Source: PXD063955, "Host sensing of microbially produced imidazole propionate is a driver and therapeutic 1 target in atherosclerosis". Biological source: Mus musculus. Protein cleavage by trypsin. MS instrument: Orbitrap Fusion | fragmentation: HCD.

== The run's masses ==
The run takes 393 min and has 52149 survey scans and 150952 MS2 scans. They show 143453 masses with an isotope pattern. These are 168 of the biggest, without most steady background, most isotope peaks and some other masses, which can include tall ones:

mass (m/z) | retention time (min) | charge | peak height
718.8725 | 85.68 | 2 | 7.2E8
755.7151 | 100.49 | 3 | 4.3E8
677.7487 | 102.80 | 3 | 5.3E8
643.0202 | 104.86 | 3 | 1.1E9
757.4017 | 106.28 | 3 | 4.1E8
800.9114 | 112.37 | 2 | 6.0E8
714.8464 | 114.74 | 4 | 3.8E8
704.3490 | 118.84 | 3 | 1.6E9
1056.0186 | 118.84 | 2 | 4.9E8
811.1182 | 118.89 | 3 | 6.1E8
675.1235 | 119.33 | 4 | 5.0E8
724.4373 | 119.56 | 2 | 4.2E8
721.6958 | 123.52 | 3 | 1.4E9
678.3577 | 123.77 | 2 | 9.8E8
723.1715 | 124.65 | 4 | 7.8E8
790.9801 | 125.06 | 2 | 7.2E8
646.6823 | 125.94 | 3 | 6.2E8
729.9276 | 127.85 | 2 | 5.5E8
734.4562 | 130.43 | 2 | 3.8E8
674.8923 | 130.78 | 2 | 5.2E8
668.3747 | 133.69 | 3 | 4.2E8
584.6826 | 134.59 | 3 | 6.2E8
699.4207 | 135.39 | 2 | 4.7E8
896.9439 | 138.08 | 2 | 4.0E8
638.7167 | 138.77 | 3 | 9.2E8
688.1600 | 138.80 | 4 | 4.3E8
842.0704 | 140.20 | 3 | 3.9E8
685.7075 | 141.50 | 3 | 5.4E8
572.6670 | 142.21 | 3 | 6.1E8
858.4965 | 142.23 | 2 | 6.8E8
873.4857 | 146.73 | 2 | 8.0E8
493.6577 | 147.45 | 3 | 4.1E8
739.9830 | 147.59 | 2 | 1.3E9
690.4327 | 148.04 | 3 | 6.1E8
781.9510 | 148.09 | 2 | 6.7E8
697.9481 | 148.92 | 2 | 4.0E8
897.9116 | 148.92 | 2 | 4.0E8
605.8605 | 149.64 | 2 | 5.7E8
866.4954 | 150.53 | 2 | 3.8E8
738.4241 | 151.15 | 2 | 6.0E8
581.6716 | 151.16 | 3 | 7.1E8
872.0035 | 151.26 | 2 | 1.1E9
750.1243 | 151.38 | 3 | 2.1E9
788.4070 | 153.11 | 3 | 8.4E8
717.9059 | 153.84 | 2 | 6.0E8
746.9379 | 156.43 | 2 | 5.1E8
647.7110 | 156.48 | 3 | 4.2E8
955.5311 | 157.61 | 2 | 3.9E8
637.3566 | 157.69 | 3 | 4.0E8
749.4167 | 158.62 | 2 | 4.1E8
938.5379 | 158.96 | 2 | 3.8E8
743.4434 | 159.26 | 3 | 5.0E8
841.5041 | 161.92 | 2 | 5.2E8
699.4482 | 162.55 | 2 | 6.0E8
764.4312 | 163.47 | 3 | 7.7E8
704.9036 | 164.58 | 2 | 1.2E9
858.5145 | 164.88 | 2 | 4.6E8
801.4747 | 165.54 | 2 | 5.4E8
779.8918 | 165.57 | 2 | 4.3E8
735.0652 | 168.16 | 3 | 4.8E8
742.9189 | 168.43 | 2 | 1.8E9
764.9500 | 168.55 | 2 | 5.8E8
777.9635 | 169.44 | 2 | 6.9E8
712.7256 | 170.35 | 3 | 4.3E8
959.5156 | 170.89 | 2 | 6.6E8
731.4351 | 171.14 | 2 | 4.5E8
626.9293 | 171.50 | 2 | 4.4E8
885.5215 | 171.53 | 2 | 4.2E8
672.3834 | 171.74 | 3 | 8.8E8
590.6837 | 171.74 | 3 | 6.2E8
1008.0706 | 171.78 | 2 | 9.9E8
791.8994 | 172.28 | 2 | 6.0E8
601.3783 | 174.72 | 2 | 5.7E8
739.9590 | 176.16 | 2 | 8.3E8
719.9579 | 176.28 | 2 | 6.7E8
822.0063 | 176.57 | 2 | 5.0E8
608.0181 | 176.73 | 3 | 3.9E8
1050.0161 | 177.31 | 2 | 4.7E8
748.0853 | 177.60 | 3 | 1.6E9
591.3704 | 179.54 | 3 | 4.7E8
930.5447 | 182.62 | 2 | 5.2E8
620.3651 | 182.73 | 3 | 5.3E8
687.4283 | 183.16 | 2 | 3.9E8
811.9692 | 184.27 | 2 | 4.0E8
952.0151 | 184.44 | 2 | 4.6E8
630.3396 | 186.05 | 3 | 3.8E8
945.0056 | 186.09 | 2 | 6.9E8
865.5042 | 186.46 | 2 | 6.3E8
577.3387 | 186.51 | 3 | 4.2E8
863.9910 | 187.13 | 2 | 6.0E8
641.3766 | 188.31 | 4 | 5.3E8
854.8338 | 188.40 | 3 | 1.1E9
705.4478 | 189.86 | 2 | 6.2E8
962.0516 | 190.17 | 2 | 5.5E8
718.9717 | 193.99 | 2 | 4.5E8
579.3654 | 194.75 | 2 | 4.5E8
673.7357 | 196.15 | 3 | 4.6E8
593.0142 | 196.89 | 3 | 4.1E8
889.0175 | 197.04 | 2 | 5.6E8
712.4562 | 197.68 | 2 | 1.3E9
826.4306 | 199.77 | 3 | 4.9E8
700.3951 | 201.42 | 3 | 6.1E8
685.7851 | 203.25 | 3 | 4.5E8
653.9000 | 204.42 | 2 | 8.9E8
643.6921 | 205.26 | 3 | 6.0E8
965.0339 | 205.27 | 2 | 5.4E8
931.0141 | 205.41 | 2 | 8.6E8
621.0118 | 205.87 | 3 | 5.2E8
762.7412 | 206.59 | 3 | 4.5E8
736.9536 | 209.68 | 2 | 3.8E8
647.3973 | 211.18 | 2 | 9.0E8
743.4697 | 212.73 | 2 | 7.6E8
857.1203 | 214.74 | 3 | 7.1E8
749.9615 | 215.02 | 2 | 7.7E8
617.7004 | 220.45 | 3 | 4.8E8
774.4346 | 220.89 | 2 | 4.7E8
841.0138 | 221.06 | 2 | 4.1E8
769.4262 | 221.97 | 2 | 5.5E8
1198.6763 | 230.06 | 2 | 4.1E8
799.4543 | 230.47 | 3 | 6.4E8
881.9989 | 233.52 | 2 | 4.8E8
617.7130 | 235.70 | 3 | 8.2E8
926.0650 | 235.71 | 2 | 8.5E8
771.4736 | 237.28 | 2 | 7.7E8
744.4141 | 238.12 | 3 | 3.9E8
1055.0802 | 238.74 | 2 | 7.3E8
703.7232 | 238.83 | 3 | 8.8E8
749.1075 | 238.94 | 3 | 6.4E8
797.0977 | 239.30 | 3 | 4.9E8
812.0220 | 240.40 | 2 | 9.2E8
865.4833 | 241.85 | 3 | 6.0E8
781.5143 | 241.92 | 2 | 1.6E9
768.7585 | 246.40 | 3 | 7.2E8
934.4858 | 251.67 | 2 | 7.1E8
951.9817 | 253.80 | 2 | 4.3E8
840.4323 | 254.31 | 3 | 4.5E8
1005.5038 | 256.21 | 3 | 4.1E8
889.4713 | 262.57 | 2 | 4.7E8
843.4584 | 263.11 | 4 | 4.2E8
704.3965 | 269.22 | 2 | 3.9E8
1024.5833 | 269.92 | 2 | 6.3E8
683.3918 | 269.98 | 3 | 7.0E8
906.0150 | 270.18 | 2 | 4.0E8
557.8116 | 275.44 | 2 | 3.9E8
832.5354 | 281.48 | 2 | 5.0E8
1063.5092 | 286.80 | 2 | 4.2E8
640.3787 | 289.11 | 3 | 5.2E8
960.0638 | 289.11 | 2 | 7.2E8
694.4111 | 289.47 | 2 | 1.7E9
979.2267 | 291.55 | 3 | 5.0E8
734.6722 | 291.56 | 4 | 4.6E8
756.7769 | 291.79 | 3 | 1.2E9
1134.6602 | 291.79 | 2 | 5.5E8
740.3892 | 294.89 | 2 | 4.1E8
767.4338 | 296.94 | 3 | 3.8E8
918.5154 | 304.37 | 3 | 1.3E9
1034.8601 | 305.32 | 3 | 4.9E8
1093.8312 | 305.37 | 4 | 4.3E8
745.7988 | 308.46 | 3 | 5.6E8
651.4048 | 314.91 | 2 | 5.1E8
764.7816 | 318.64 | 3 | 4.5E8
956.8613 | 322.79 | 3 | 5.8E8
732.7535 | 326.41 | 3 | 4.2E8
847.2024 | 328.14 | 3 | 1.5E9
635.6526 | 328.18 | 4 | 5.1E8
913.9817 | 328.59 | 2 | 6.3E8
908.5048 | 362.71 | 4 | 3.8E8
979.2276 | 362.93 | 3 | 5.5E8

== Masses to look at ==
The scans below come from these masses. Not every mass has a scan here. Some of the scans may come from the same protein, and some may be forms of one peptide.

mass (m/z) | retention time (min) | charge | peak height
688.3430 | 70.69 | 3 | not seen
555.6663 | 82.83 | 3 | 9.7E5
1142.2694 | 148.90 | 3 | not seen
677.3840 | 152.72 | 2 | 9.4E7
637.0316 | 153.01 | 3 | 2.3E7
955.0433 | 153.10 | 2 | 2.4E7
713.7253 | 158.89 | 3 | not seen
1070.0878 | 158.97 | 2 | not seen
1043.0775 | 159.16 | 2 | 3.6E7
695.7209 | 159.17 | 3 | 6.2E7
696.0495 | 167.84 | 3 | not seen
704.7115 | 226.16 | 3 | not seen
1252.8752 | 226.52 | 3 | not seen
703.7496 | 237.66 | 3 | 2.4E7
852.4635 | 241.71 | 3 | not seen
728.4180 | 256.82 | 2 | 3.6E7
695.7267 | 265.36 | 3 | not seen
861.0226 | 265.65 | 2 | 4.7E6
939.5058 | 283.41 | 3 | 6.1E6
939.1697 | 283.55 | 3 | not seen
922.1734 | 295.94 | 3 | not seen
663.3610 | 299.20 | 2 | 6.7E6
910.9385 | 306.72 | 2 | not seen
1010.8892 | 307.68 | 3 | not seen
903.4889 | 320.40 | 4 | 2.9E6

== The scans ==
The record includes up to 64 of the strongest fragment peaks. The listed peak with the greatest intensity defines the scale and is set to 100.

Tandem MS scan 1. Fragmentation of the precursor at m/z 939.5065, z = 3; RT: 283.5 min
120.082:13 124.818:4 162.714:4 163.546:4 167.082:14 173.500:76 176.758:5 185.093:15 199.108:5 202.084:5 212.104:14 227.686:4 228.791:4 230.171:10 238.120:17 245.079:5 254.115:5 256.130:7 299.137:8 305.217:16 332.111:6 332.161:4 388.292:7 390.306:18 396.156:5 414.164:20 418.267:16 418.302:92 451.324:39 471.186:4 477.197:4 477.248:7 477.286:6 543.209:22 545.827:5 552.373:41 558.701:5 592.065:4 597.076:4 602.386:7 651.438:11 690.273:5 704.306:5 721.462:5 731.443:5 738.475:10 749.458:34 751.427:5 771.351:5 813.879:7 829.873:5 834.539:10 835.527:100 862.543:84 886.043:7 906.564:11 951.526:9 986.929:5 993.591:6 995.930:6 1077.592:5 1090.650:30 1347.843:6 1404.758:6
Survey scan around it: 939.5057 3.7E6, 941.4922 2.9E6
Peptide: [+304.2071]-IPSFLPNSDEFSSPSAPSVTK[+304.2071] isolated at M+1, very strong
Source protein: A-kinase anchor protein 13 (Akap13, E9Q394)
Peak identities: immonium F 120.082, int PS-18 167.082, int PS 185.093, int NS 202.084, int PN 212.104, int PSA-18 238.120, int DE 245.079, int PSA 256.130, int PNS 299.137, whole tag 305.217, int SDE 332.111, int PSF 332.161, a1 390.306, int PNSD 414.164, y5^2 418.267, b1 418.302, y1 451.324, int PNSDE 543.209, y8^2 545.827, y2 552.373, b3 602.386, y3 651.438, a4 721.462, b4-18 731.443, y4 738.475, b4 749.458, y5 835.527, b5 862.543, y6 906.564, y7 993.591, y8 1090.650, b10 1404.758

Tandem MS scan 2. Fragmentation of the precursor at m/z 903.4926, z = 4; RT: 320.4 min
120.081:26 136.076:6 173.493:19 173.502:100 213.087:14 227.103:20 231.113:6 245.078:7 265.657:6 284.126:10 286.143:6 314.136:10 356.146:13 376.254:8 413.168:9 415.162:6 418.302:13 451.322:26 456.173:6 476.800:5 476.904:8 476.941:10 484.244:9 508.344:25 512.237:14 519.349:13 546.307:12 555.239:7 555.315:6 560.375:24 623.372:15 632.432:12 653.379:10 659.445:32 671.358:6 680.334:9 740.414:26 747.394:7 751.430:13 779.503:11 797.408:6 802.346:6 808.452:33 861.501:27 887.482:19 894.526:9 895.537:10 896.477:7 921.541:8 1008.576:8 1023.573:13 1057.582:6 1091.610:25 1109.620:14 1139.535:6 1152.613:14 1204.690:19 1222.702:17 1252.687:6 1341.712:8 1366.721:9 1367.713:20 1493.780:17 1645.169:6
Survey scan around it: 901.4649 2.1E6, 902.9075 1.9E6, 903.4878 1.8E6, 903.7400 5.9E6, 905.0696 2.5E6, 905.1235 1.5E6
Peptide: [+304.2071]-AALVSDFTLPEEGVSVVVPESSTALGQDGK[+304.2071], strong
Source protein: A-kinase anchor protein 13 (Akap13, E9Q394)
Peak identities: immonium F 120.081, int PE 227.103, int EGV 286.143, int PES 314.136, int PEE 356.146, b1 376.254, int PEEG 413.168, y1 451.322, y2 508.344, int PEEGV 512.237, b3 560.375, y3 623.372, b4 659.445, y12^2 747.394, y4 751.430, y5 808.452, b6 861.501, y15-17^2 887.482, y6 921.541, b7 1008.576, b8-18 1091.610, b8 1109.620, b9-18 1204.690, b9 1222.702, y24-18^2 1366.721, y12 1493.780
Probable co-eluting peptide: [+304.2071]-LTIFDEEVDPDAGLFSSDK[+304.2071]/3 at m/z 902.81, with b2 519.349, b3 632.432, y3 653.379, y4 740.414, b4 779.503, b5 894.526, b6 1023.573, b7 1152.613

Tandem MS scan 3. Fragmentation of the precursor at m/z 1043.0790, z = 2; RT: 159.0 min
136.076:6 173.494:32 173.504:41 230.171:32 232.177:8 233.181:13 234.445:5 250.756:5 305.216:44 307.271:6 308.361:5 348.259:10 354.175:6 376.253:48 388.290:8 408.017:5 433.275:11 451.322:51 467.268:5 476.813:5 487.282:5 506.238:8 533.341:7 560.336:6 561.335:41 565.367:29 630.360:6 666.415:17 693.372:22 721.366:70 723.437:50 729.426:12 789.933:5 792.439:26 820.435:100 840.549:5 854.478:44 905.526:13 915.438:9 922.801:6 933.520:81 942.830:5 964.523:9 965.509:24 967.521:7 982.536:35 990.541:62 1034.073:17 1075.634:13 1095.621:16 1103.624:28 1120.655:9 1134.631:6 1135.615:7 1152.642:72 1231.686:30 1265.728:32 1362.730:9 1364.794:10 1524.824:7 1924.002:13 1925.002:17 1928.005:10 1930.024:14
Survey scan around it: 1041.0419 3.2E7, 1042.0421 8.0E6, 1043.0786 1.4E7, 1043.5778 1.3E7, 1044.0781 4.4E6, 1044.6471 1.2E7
Peptide: [+304.2071]-AGQC[+57.0215]VIGLQMGTNK[+304.2071], very strong
Source protein: Calponin-2 (Cnn2, Q08093)
Peak identities: whole tag 305.216, a1 348.259, b1 376.253, b2 433.275, y1 451.322, a3 533.341, b3 561.335, y2 565.367, y3 666.415, a4 693.372, b4 721.366, y4 723.437, a5 792.439, b5 820.435, y5 854.478, a6 905.526, b6 933.520, y6-18 964.523, y6-17 965.509, y6 982.536, b7 990.541, p-18^2 1034.073, a8 1075.634, y7 1095.621, b8 1103.624, y8-18 1134.631, y8-17 1135.615, y8 1152.642, b9 1231.686, y9 1265.728, b10 1362.730, y10 1364.794, y11 1524.824

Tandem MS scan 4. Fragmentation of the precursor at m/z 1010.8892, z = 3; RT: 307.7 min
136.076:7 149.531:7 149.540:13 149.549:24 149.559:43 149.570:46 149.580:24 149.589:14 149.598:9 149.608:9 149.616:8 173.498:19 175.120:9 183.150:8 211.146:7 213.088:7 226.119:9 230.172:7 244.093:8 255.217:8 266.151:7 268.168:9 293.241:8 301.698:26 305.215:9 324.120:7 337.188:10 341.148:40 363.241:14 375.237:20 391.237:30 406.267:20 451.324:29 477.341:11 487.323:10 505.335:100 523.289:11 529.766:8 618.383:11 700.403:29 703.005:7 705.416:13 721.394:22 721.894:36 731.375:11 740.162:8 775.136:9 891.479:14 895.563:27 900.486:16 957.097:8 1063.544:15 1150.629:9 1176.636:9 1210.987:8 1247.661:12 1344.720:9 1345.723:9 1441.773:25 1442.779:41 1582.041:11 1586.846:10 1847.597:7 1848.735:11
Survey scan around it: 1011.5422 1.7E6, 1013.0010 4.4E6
Peptide: [+304.2071]-TVPPPVPQDPLGSPPALYAEPLDSLR, strong
Source protein: Docking protein 1 (Dok1, P97465)
Peak identities: immonium Y 136.076, y1 175.120, int PPA 266.151, int PLG 268.168, whole tag 305.215, int PQD 341.148, y3 375.237, int VPPP 391.237, b1 406.267, a2 477.341, b2-18 487.323, b2 505.335, y6 700.403, y13^2 721.394, y13^2+i 721.894, b6 895.563, y8 900.486, y9 1063.544, y10 1176.636, y11 1247.661, y12 1344.720, y12+i 1345.723, y13 1441.773, y13+i 1442.779

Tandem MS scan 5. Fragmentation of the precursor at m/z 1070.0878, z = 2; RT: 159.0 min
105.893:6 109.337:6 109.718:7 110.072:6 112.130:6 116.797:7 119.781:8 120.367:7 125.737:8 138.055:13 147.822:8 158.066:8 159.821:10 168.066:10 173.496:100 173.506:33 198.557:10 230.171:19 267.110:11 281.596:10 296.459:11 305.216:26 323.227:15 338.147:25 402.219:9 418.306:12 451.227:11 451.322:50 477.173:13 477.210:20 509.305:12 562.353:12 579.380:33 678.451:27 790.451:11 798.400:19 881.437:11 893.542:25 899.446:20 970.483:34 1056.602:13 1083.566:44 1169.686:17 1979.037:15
Peptide: [+304.2071]-GFSSDTALYSQVQK[+304.2071], very strong
Source protein: Docking protein 1 (Dok1, P97465)
Peak identities: whole tag 305.216, y1 451.322, b2 509.305, y2-17 562.353, y2 579.380, y3 678.451, b5 798.400, b6-18 881.437, y5 893.542, b6 899.446, b7 970.483, y6 1056.602, b8 1083.566, y7 1169.686

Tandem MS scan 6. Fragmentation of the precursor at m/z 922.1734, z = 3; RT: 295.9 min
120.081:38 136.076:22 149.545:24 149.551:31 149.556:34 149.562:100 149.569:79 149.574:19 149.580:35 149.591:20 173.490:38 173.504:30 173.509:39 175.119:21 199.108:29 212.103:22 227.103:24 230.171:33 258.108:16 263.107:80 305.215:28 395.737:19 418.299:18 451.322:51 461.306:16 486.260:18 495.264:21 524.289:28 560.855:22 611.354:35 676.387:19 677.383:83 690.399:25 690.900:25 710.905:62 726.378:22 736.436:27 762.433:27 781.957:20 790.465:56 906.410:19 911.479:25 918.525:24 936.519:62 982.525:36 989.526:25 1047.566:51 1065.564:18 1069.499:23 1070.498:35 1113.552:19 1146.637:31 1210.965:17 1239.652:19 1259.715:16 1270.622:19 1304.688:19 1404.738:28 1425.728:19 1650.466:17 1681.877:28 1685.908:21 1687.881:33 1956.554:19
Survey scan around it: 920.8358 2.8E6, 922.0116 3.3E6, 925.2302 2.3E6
Peptide: [+304.2071]-GVTDLQEVITPEIEPLDC[+57.0215]K[+304.2071], very strong
Source protein: A-kinase anchor protein 13 (Akap13, E9Q394)
Peak identities: whole tag 305.215, y1 451.322, b2 461.306, y2 611.354, b4 677.383, y3 726.378, b5 790.465, b6 918.525, y5 936.519, b7 1047.566, y6 1065.564, b8 1146.637, b9 1259.715, y9 1404.738

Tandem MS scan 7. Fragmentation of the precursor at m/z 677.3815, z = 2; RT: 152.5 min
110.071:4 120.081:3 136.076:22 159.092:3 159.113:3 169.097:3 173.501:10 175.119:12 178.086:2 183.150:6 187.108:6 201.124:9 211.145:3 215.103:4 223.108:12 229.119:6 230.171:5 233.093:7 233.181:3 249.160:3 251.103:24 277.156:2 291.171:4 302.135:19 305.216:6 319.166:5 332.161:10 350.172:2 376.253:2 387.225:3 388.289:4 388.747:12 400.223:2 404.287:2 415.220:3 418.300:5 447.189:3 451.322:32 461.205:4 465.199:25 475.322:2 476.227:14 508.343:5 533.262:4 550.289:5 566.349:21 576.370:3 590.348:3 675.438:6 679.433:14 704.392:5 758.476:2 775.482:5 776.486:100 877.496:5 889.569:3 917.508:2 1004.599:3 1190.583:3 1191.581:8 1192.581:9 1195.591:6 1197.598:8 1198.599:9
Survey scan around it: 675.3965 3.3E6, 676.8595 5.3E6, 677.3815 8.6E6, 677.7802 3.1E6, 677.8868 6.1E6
Peptide: YSVDIPLDK[+304.2071], very strong
Source protein: Large ribosomal subunit protein eL27 (Rpl27, P61358)
Peak identities: immonium Y 136.076, int SV-28 159.113, int SV-18 169.097, int IP-28 183.150, int SV 187.108, int DI-28 201.124, int IP 211.145, int VD 215.103, a2 223.108, int DI 229.119, b2-18 233.093, b2 251.103, int SVD 302.135, whole tag 305.216, b3-18 332.161, b3 350.172, y4^2 388.747, int SVDI 415.220, b4-18 447.189, y1 451.322, b4 465.199, y2 566.349, y3 679.433, y4-18 758.476, y4 776.486, y5 889.569, y6 1004.599

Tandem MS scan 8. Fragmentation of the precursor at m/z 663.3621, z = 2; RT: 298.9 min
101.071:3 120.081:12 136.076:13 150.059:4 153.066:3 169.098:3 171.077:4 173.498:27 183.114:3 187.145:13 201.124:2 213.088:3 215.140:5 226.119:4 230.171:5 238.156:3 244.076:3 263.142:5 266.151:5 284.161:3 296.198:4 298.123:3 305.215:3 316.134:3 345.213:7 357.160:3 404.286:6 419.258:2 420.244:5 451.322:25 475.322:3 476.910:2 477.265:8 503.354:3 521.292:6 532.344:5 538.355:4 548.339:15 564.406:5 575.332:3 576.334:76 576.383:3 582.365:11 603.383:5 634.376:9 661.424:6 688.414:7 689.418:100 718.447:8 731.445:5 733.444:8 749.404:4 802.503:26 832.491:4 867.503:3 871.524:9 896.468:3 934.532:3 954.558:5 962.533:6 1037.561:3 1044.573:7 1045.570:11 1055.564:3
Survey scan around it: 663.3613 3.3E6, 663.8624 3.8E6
Peptide: [+304.2071]-DGVILC[+57.0215]TLM, very strong
Source protein: Calponin-2 (Cnn2, Q08093)
Peak identities: y1 150.059, int TL-28 187.145, int TL 215.140, y2 263.142, whole tag 305.215, b1 420.244, b2 477.265, a3 548.339, b3 576.334, a4 661.424, b4 689.418, b5 802.503, b6 962.533, b7-18 1045.570

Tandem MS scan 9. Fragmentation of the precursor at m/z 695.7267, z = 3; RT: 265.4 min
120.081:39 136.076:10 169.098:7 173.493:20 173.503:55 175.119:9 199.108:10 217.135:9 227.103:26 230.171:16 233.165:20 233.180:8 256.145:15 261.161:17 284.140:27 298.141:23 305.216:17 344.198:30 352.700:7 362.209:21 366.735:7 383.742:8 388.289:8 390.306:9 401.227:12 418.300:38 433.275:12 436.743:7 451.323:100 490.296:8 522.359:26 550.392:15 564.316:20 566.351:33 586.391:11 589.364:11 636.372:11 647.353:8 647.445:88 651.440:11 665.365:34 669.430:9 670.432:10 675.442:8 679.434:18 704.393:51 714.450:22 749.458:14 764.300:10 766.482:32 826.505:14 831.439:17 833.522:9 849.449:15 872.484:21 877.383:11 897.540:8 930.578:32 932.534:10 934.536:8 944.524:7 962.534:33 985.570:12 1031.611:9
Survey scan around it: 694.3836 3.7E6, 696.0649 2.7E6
Peptide: [+304.2071]-QMTPSLPEAFLDK[+304.2071], very strong
Source protein: A-kinase anchor protein 13 (Akap13, E9Q394)
Peak identities: immonium F 120.081, int PEA 298.141, whole tag 305.216, b1 433.275, y1 451.323, b2 564.316, y2 566.351, b3-18 647.353, b3 665.365, y3 679.434, y4 826.505, b5-18 831.439, b5 849.449, y5 897.540, a6 934.536, b6-18 944.524, b6 962.534
Probable co-eluting peptide: [+304.2071]-ANVDPALGEFPFAK[+304.2071]/3 at m/z 695.40, with b2 490.296, y2 522.359, b3 589.364, y3 669.430, b4 704.393, y4 766.482, b6 872.484, b7 985.570

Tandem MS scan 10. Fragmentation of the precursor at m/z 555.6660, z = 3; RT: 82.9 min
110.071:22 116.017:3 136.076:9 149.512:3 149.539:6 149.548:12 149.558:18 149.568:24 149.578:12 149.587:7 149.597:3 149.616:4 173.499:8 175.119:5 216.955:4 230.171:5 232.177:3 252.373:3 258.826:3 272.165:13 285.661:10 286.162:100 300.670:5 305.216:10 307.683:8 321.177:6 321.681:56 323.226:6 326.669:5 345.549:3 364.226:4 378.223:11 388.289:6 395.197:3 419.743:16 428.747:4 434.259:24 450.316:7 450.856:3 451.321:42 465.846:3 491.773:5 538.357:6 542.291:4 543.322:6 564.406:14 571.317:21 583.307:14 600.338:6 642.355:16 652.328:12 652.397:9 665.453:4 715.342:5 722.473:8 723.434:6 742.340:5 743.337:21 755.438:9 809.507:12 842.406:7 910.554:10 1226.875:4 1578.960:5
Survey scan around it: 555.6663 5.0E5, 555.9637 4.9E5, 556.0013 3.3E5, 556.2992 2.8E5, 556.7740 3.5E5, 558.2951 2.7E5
Peptide: [+304.2071]-EHALTSGTIK[+304.2071], very strong
Source protein: Elongin-C (Eloc, P83940)
Peak identities: immonium H 110.071, b2^2 286.162, whole tag 305.216, b3^2 321.681, b4^2 378.223, b5-18^2 419.743, b5^2 428.747, b1 434.259, y1 451.321, b7-18^2 491.773, b8-18^2 542.291, a2 543.322, y2 564.406, b2 571.317, b3 642.355, y3 665.453, y4 722.473, b4 755.438, y5 809.507, y6 910.554
Probable co-eluting peptide: [+304.2071]-DYC[+57.0215]VTANSK[+304.2071]/3 at m/z 555.97, with y2 538.357, b2 583.307, y3 652.397, y4 723.434, b3 743.337, b4 842.406

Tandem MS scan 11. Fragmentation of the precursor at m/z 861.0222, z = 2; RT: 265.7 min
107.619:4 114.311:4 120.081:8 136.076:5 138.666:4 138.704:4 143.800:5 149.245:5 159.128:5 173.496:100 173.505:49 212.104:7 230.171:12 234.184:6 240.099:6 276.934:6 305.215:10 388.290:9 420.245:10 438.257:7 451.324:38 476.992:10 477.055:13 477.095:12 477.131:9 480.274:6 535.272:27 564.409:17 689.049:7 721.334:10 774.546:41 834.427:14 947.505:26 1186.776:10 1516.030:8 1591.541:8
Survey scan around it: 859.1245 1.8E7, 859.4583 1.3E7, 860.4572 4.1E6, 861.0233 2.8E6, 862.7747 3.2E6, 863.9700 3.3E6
Peptide: [+304.2071]-DN[+0.9840]GELLPILK[+304.2071], very strong
Source protein: Glutaredoxin-3 (Glrx3, Q9CQM9)
Peak identities: whole tag 305.215, b1 420.245, y1 451.324, b2 535.272, y2 564.409, b4 721.334, y4 774.546, b5 834.427, b6 947.505, y8 1186.776

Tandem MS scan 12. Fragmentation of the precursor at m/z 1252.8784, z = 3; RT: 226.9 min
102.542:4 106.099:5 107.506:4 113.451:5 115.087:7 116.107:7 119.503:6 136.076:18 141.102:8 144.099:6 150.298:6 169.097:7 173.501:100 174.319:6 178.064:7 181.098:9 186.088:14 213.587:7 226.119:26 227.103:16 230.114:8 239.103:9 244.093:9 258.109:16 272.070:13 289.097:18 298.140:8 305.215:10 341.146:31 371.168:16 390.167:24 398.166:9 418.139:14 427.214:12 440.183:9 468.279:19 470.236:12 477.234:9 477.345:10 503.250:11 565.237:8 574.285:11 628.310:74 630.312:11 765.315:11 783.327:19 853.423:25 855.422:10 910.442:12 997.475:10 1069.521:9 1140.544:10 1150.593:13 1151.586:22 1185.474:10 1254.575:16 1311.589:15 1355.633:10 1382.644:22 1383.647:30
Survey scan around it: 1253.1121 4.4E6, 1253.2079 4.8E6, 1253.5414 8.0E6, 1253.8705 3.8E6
Peptide: [+304.2071]-YC[+57.0215]PQGSAADGAPAGDGQGEAPEYLAYC[+57.0215]QEEAGY, strong
Source protein: Calponin-2 (Cnn2, Q08093)
Peak identities: immonium Y 136.076, int GAP 226.119, int SAA 230.114, y2 239.103, int ADG 244.093, int AAD 258.109, int EAP 298.140, whole tag 305.215, int DGAP 341.146, int PEY 390.167, int PAGDG 398.166, int C[+57.0215]QE 418.139, b1 468.279, int EYLA 477.234, int PEYL 503.250, int PEYLA 574.285, b2 628.310, b4 853.423, b5 910.442, b6 997.475, b9 1254.575, b10 1311.589, b11 1382.644, b11+i 1383.647

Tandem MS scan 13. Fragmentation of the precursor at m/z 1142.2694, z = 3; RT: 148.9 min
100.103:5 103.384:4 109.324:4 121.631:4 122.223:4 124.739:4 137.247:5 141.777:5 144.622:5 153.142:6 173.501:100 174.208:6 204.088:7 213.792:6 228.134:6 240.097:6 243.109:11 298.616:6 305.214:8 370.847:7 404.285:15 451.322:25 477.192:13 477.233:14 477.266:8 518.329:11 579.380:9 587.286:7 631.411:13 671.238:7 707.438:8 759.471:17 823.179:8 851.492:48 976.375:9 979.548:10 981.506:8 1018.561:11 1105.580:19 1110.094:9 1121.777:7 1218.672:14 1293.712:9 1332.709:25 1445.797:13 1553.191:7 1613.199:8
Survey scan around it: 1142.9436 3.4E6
Peptide: [+304.2071]-VGGLQGSDSLNIQQNQTSGGSLQGSQQK[+304.2071], very strong
Source protein: Transcription factor Sp1 (Sp1, O89090)
Peak identities: int LN 228.134, int QN 243.109, whole tag 305.214, b1 404.285, y1 451.322, b3 518.329, y2 579.380, b4 631.411, y3 707.438, b5 759.471, y5 851.492, y6 979.548, y16-18^2 981.506, b8 1018.561, b9 1105.580, b10 1218.672, y10 1293.712, b11 1332.709, b12 1445.797

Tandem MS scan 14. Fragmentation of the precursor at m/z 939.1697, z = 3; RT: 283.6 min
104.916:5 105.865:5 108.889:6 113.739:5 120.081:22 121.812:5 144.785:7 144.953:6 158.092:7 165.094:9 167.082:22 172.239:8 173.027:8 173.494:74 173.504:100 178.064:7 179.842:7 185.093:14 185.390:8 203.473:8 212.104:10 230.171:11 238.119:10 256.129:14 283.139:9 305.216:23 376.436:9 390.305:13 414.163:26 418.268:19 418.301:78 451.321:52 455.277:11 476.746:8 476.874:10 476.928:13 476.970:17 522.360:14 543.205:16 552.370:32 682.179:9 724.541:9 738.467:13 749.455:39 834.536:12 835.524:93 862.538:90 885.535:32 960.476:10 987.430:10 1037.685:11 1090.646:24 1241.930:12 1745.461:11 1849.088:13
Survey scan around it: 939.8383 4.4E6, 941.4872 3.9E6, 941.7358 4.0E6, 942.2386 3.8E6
Peptide: [+304.2071]-IPSFLPNSDEFSSPSAPSVTK[+304.2071], strong
Source protein: A-kinase anchor protein 13 (Akap13, E9Q394)
Peak identities: immonium F 120.081, int PS-18 167.082, int PS 185.093, int PN 212.104, int PSA-18 238.119, int PSA 256.129, whole tag 305.216, a1 390.305, int PNSD 414.163, y5^2 418.268, b1 418.301, y1 451.321, int PNSDE 543.205, y2 552.370, y4 738.467, b4 749.455, y5 835.524, b5 862.538, y8 1090.646

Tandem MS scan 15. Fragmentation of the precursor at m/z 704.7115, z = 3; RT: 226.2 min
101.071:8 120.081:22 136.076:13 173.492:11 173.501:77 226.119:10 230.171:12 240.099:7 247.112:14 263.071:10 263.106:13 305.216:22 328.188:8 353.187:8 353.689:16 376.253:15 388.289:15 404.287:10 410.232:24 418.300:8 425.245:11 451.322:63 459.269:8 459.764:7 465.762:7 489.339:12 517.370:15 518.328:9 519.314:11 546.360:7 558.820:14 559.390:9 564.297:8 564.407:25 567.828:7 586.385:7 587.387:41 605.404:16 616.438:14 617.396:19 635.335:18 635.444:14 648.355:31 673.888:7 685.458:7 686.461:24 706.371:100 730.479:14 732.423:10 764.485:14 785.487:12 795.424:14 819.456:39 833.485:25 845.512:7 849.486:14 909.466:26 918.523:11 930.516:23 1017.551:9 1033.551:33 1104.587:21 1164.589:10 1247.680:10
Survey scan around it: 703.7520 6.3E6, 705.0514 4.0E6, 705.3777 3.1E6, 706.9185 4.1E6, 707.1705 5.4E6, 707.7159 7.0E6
Peptide: [+304.2071]-VDEFNVSSPQFVGNLR, strong
Source protein: Cyclin-H (Ccnh, Q61458)
Peak identities: immonium Q 101.071, immonium F 120.081, whole tag 305.216, b1 404.287, y4 459.269, y8^2 465.762, b2 519.314, b3 648.355, b4 795.424, b5 909.466, y8 930.516, y9 1017.551, y10 1104.587, b8-18 1164.589
Probable co-eluting peptide: [+304.2071]-AIQLSGTEQLEALK[+304.2071]/3 at m/z 703.75, with y1 451.322, b2 489.339, y2 564.407, b3 617.396, y3 635.444, b4 730.479, y4 764.485

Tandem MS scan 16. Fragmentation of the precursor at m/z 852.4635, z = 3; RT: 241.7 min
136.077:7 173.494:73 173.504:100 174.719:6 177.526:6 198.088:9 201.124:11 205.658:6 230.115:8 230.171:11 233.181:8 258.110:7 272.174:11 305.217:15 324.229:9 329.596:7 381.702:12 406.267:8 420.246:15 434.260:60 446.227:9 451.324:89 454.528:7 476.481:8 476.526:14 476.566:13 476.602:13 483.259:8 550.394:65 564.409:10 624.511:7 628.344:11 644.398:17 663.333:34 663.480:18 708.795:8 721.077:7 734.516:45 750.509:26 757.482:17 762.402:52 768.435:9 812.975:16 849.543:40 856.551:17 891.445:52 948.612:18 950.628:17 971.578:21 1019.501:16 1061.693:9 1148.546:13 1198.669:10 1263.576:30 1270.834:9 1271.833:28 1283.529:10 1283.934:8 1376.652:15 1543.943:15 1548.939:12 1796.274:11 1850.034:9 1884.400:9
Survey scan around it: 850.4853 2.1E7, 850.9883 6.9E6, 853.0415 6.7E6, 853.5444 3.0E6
Peptide: [+304.2071]-DNEVEQEDLTQSLSLVK[+304.2071], very strong
Source protein: A-kinase anchor protein 13 (Akap13, E9Q394)
Peak identities: whole tag 305.217, b1 420.246, y1 451.324, y2 550.394, b3 663.333, y3 663.480, y4 750.509, b4 762.402, b5 891.445, y6 950.628, b6 1019.501, b7 1148.546, b8 1263.576, b9 1376.652

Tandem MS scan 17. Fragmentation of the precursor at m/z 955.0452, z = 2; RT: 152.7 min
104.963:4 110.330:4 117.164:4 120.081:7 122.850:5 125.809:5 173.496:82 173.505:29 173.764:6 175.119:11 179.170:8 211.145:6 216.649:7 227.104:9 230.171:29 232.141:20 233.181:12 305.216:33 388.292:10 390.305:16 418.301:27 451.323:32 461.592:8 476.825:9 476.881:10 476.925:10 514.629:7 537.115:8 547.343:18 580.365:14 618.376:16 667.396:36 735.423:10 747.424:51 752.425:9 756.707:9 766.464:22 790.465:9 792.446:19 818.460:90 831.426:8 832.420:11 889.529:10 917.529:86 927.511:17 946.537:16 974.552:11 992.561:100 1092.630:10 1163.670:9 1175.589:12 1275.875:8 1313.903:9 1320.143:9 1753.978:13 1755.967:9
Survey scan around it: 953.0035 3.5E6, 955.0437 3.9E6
Peptide: [+304.2071]-LEAEAVPEVSEK[+304.2071], very strong
Source protein: Glutaredoxin-3 (Glrx3, Q9CQM9)
Peak identities: int PE 227.104, whole tag 305.216, a1 390.305, b1 418.301, y1 451.323, b2 547.343, y2 580.365, b3 618.376, y3 667.396, b4 747.424, y4 766.464, a5 790.465, b5 818.460, a6 889.529, b6 917.529, p-17^2 946.537, y6-18 974.552, y6 992.561

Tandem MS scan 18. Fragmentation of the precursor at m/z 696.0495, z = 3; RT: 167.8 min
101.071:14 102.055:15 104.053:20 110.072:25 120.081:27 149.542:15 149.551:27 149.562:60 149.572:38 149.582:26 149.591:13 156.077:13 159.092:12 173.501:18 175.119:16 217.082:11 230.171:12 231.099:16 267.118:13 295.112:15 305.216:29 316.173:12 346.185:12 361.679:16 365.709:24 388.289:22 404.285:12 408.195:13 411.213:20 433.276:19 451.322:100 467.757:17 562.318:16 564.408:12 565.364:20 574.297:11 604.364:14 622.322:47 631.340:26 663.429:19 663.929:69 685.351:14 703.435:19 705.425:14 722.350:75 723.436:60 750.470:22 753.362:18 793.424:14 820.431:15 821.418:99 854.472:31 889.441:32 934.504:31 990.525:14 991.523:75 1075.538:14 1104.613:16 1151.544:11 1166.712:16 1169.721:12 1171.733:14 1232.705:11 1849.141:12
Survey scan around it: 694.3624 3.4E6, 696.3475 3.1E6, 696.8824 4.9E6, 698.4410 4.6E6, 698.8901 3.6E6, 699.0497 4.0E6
Against scan 3, the neutral mass is about 0.98 Da heavier. Shared peaks include that scan's b2, y1, y2, y4 and y5. Moved by the same mass: that scan's b3 to 562.318, b4 to 722.350, b5 to 821.418, b6 to 934.504, b7 to 991.523.
Peptide: [+304.2071]-AGQ[+0.9840]C[+57.0215]VIGLQMGTNK[+304.2071], very strong
Source protein: Calponin-2 (Cnn2, Q08093)
Peak identities: immonium Q 101.071, immonium M 104.053, whole tag 305.216, b2 433.276, y1 451.322, b3 562.318, y2 565.364, y4-18 705.425, b4 722.350, y4 723.436, a5 793.424, b5 821.418, y5 854.472, b6 934.504, b7 991.523, b8 1104.613

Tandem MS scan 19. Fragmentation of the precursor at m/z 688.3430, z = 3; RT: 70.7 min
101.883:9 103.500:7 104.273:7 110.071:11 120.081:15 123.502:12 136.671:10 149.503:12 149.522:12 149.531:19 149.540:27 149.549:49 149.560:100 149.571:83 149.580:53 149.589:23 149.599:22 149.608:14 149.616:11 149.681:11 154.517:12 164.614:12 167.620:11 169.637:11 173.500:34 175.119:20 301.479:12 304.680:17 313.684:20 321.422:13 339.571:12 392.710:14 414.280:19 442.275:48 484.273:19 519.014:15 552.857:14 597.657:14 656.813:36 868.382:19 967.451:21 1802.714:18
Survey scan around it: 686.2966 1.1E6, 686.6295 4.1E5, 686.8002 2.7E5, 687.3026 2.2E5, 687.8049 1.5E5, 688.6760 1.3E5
Peptide: [+304.2071]-HPSVNQEVTFDESNR, strong
Source protein: Metal transporter CNNM3 (Cnnm3, Q32NY4)
Peak identities: immonium H 110.071, immonium F 120.081, y1 175.119, b3-18^2 304.680, b3^2 313.684, a1 414.280, b1 442.275, b6^2 484.273, y7 868.382, y8 967.451

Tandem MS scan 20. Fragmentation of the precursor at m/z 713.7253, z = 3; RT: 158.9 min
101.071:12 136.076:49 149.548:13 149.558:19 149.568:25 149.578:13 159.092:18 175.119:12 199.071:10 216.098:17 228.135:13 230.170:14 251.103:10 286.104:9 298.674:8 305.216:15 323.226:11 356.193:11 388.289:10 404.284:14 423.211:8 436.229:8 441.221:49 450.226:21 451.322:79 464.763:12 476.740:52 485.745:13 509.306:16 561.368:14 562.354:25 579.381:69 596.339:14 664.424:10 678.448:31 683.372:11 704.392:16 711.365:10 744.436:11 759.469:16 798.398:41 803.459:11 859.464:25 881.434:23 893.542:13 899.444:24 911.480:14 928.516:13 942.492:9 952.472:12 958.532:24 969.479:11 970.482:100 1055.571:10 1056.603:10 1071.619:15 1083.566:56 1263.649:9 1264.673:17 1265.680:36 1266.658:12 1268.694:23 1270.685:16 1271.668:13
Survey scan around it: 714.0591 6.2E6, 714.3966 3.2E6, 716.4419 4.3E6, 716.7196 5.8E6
The same neutral mass as scan 5, at another charge and at about the same time. The peaks in common include scan 5's b6, b7, b8, y1, y2, y3, y5 and y6.
Peptide: [+304.2071]-GFSSDTALYSQVQK[+304.2071], very strong
Source protein: Docking protein 1 (Dok1, P97465)
Peak identities: immonium Q 101.071, immonium Y 136.076, int SQ 216.098, int QV 228.135, int YS 251.103, whole tag 305.216, int QVQ 356.193, y1 451.322, b2 509.306, y2-18 561.368, y2-17 562.354, y2 579.381, b3 596.339, y3 678.448, b4 683.372, b5 798.398, b6-18 881.434, y5 893.542, b6 899.444, a7 942.492, b7-18 952.472, b7 970.482, a8 1055.571, y6 1056.603, b8 1083.566

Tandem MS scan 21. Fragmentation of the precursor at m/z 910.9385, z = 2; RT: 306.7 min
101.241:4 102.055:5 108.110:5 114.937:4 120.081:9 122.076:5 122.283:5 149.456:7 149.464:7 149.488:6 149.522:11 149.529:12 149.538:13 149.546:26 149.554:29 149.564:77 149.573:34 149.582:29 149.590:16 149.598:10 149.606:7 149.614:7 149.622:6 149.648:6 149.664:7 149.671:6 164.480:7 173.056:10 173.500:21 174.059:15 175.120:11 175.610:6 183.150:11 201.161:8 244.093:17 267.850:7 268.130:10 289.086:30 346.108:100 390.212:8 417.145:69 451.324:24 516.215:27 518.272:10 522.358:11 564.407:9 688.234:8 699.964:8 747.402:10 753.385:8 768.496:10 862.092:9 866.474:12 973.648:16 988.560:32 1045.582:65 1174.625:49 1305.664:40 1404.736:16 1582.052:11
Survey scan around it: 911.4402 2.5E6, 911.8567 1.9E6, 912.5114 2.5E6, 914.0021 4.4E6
Peptide: [+42.0106]-MDGAVMEGPLFLQSQR, very strong
Source protein: Docking protein 1 (Dok1, P97465)
Peak identities: immonium E 102.055, immonium F 120.081, int DG 173.056, b1 174.059, y1 175.120, int DGA 244.093, b2 289.086, b3 346.108, y3 390.212, b4 417.145, b5 516.215, y4 518.272, y8 988.560, y9 1045.582, y10 1174.625, y11 1305.664, y12 1404.736

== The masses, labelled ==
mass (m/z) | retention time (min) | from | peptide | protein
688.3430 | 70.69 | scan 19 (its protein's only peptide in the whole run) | [+304.2071]-HPSVNQEVTFDESNR | Cnnm3 (rests on one peptide)
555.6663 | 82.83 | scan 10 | [+304.2071]-EHALTSGTIK[+304.2071] | Eloc
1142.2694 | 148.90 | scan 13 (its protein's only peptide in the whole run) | [+304.2071]-VGGLQGSDSLNIQQNQTSGGSLQGSQQK[+304.2071] | Sp1 (rests on one peptide)
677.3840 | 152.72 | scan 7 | YSVDIPLDK[+304.2071] | Rpl27
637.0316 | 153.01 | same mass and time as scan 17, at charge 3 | [+304.2071]-LEAEAVPEVSEK[+304.2071] | Glrx3
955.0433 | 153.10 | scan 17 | [+304.2071]-LEAEAVPEVSEK[+304.2071] | Glrx3
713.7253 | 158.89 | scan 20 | [+304.2071]-GFSSDTALYSQVQK[+304.2071] | Dok1
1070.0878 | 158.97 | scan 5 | [+304.2071]-GFSSDTALYSQVQK[+304.2071] | Dok1
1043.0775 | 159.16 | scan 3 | [+304.2071]-AGQC[+57.0215]VIGLQMGTNK[+304.2071] | Cnn2
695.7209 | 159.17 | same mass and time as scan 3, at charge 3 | [+304.2071]-AGQC[+57.0215]VIGLQMGTNK[+304.2071] | Cnn2
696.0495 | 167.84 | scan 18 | [+304.2071]-AGQ[+0.9840]C[+57.0215]VIGLQMGTNK[+304.2071] | Cnn2
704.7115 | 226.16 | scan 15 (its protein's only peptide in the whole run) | [+304.2071]-VDEFNVSSPQFVGNLR | Ccnh (rests on one peptide)
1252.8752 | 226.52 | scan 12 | [+304.2071]-YC[+57.0215]PQGSAADGAPAGDGQGEAPEYLAYC[+57.0215]QEEAGY | Cnn2
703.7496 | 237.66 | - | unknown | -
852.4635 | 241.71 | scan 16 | [+304.2071]-DNEVEQEDLTQSLSLVK[+304.2071] | Akap13
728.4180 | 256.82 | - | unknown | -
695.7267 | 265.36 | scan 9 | [+304.2071]-QMTPSLPEAFLDK[+304.2071] | Akap13
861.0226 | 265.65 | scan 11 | [+304.2071]-DN[+0.9840]GELLPILK[+304.2071] | Glrx3
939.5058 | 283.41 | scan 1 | [+304.2071]-IPSFLPNSDEFSSPSAPSVTK[+304.2071] isolated at M+1 | Akap13
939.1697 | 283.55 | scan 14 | [+304.2071]-IPSFLPNSDEFSSPSAPSVTK[+304.2071] | Akap13
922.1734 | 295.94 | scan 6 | [+304.2071]-GVTDLQEVITPEIEPLDC[+57.0215]K[+304.2071] | Akap13
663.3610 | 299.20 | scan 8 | [+304.2071]-DGVILC[+57.0215]TLM | Cnn2
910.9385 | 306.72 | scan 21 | [+42.0106]-MDGAVMEGPLFLQSQR | Dok1
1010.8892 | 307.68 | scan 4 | [+304.2071]-TVPPPVPQDPLGSPPALYAEPLDSLR | Dok1
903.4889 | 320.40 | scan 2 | [+304.2071]-AALVSDFTLPEEGVSVVVPESSTALGQDGK[+304.2071] | Akap13

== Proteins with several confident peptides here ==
- Scans 1, 2, 6, 9, 14 and 16: 5 peptides of A-kinase anchor protein 13 (Akap13, E9Q394). These scans cover residues 887-916, 1106-1137, 2129-2145 and 2661-2681 of its 2776 residues.
- Scans 3, 8, 12 and 18: 3 peptides of Calponin-2 (Cnn2, Q08093). These scans cover residues 56-64, 161-174 and 273-305 of its 305 residues.
- Scans 4, 5, 20 and 21: 3 peptides of Docking protein 1 (Dok1, P97465). These scans cover residues 1-16, 278-303 and 442-455 of its 482 residues.
- Scans 11 and 17: 2 peptides of Glutaredoxin-3 (Glrx3, Q9CQM9). These scans cover residues 70-81 and 325-334 of its 337 residues.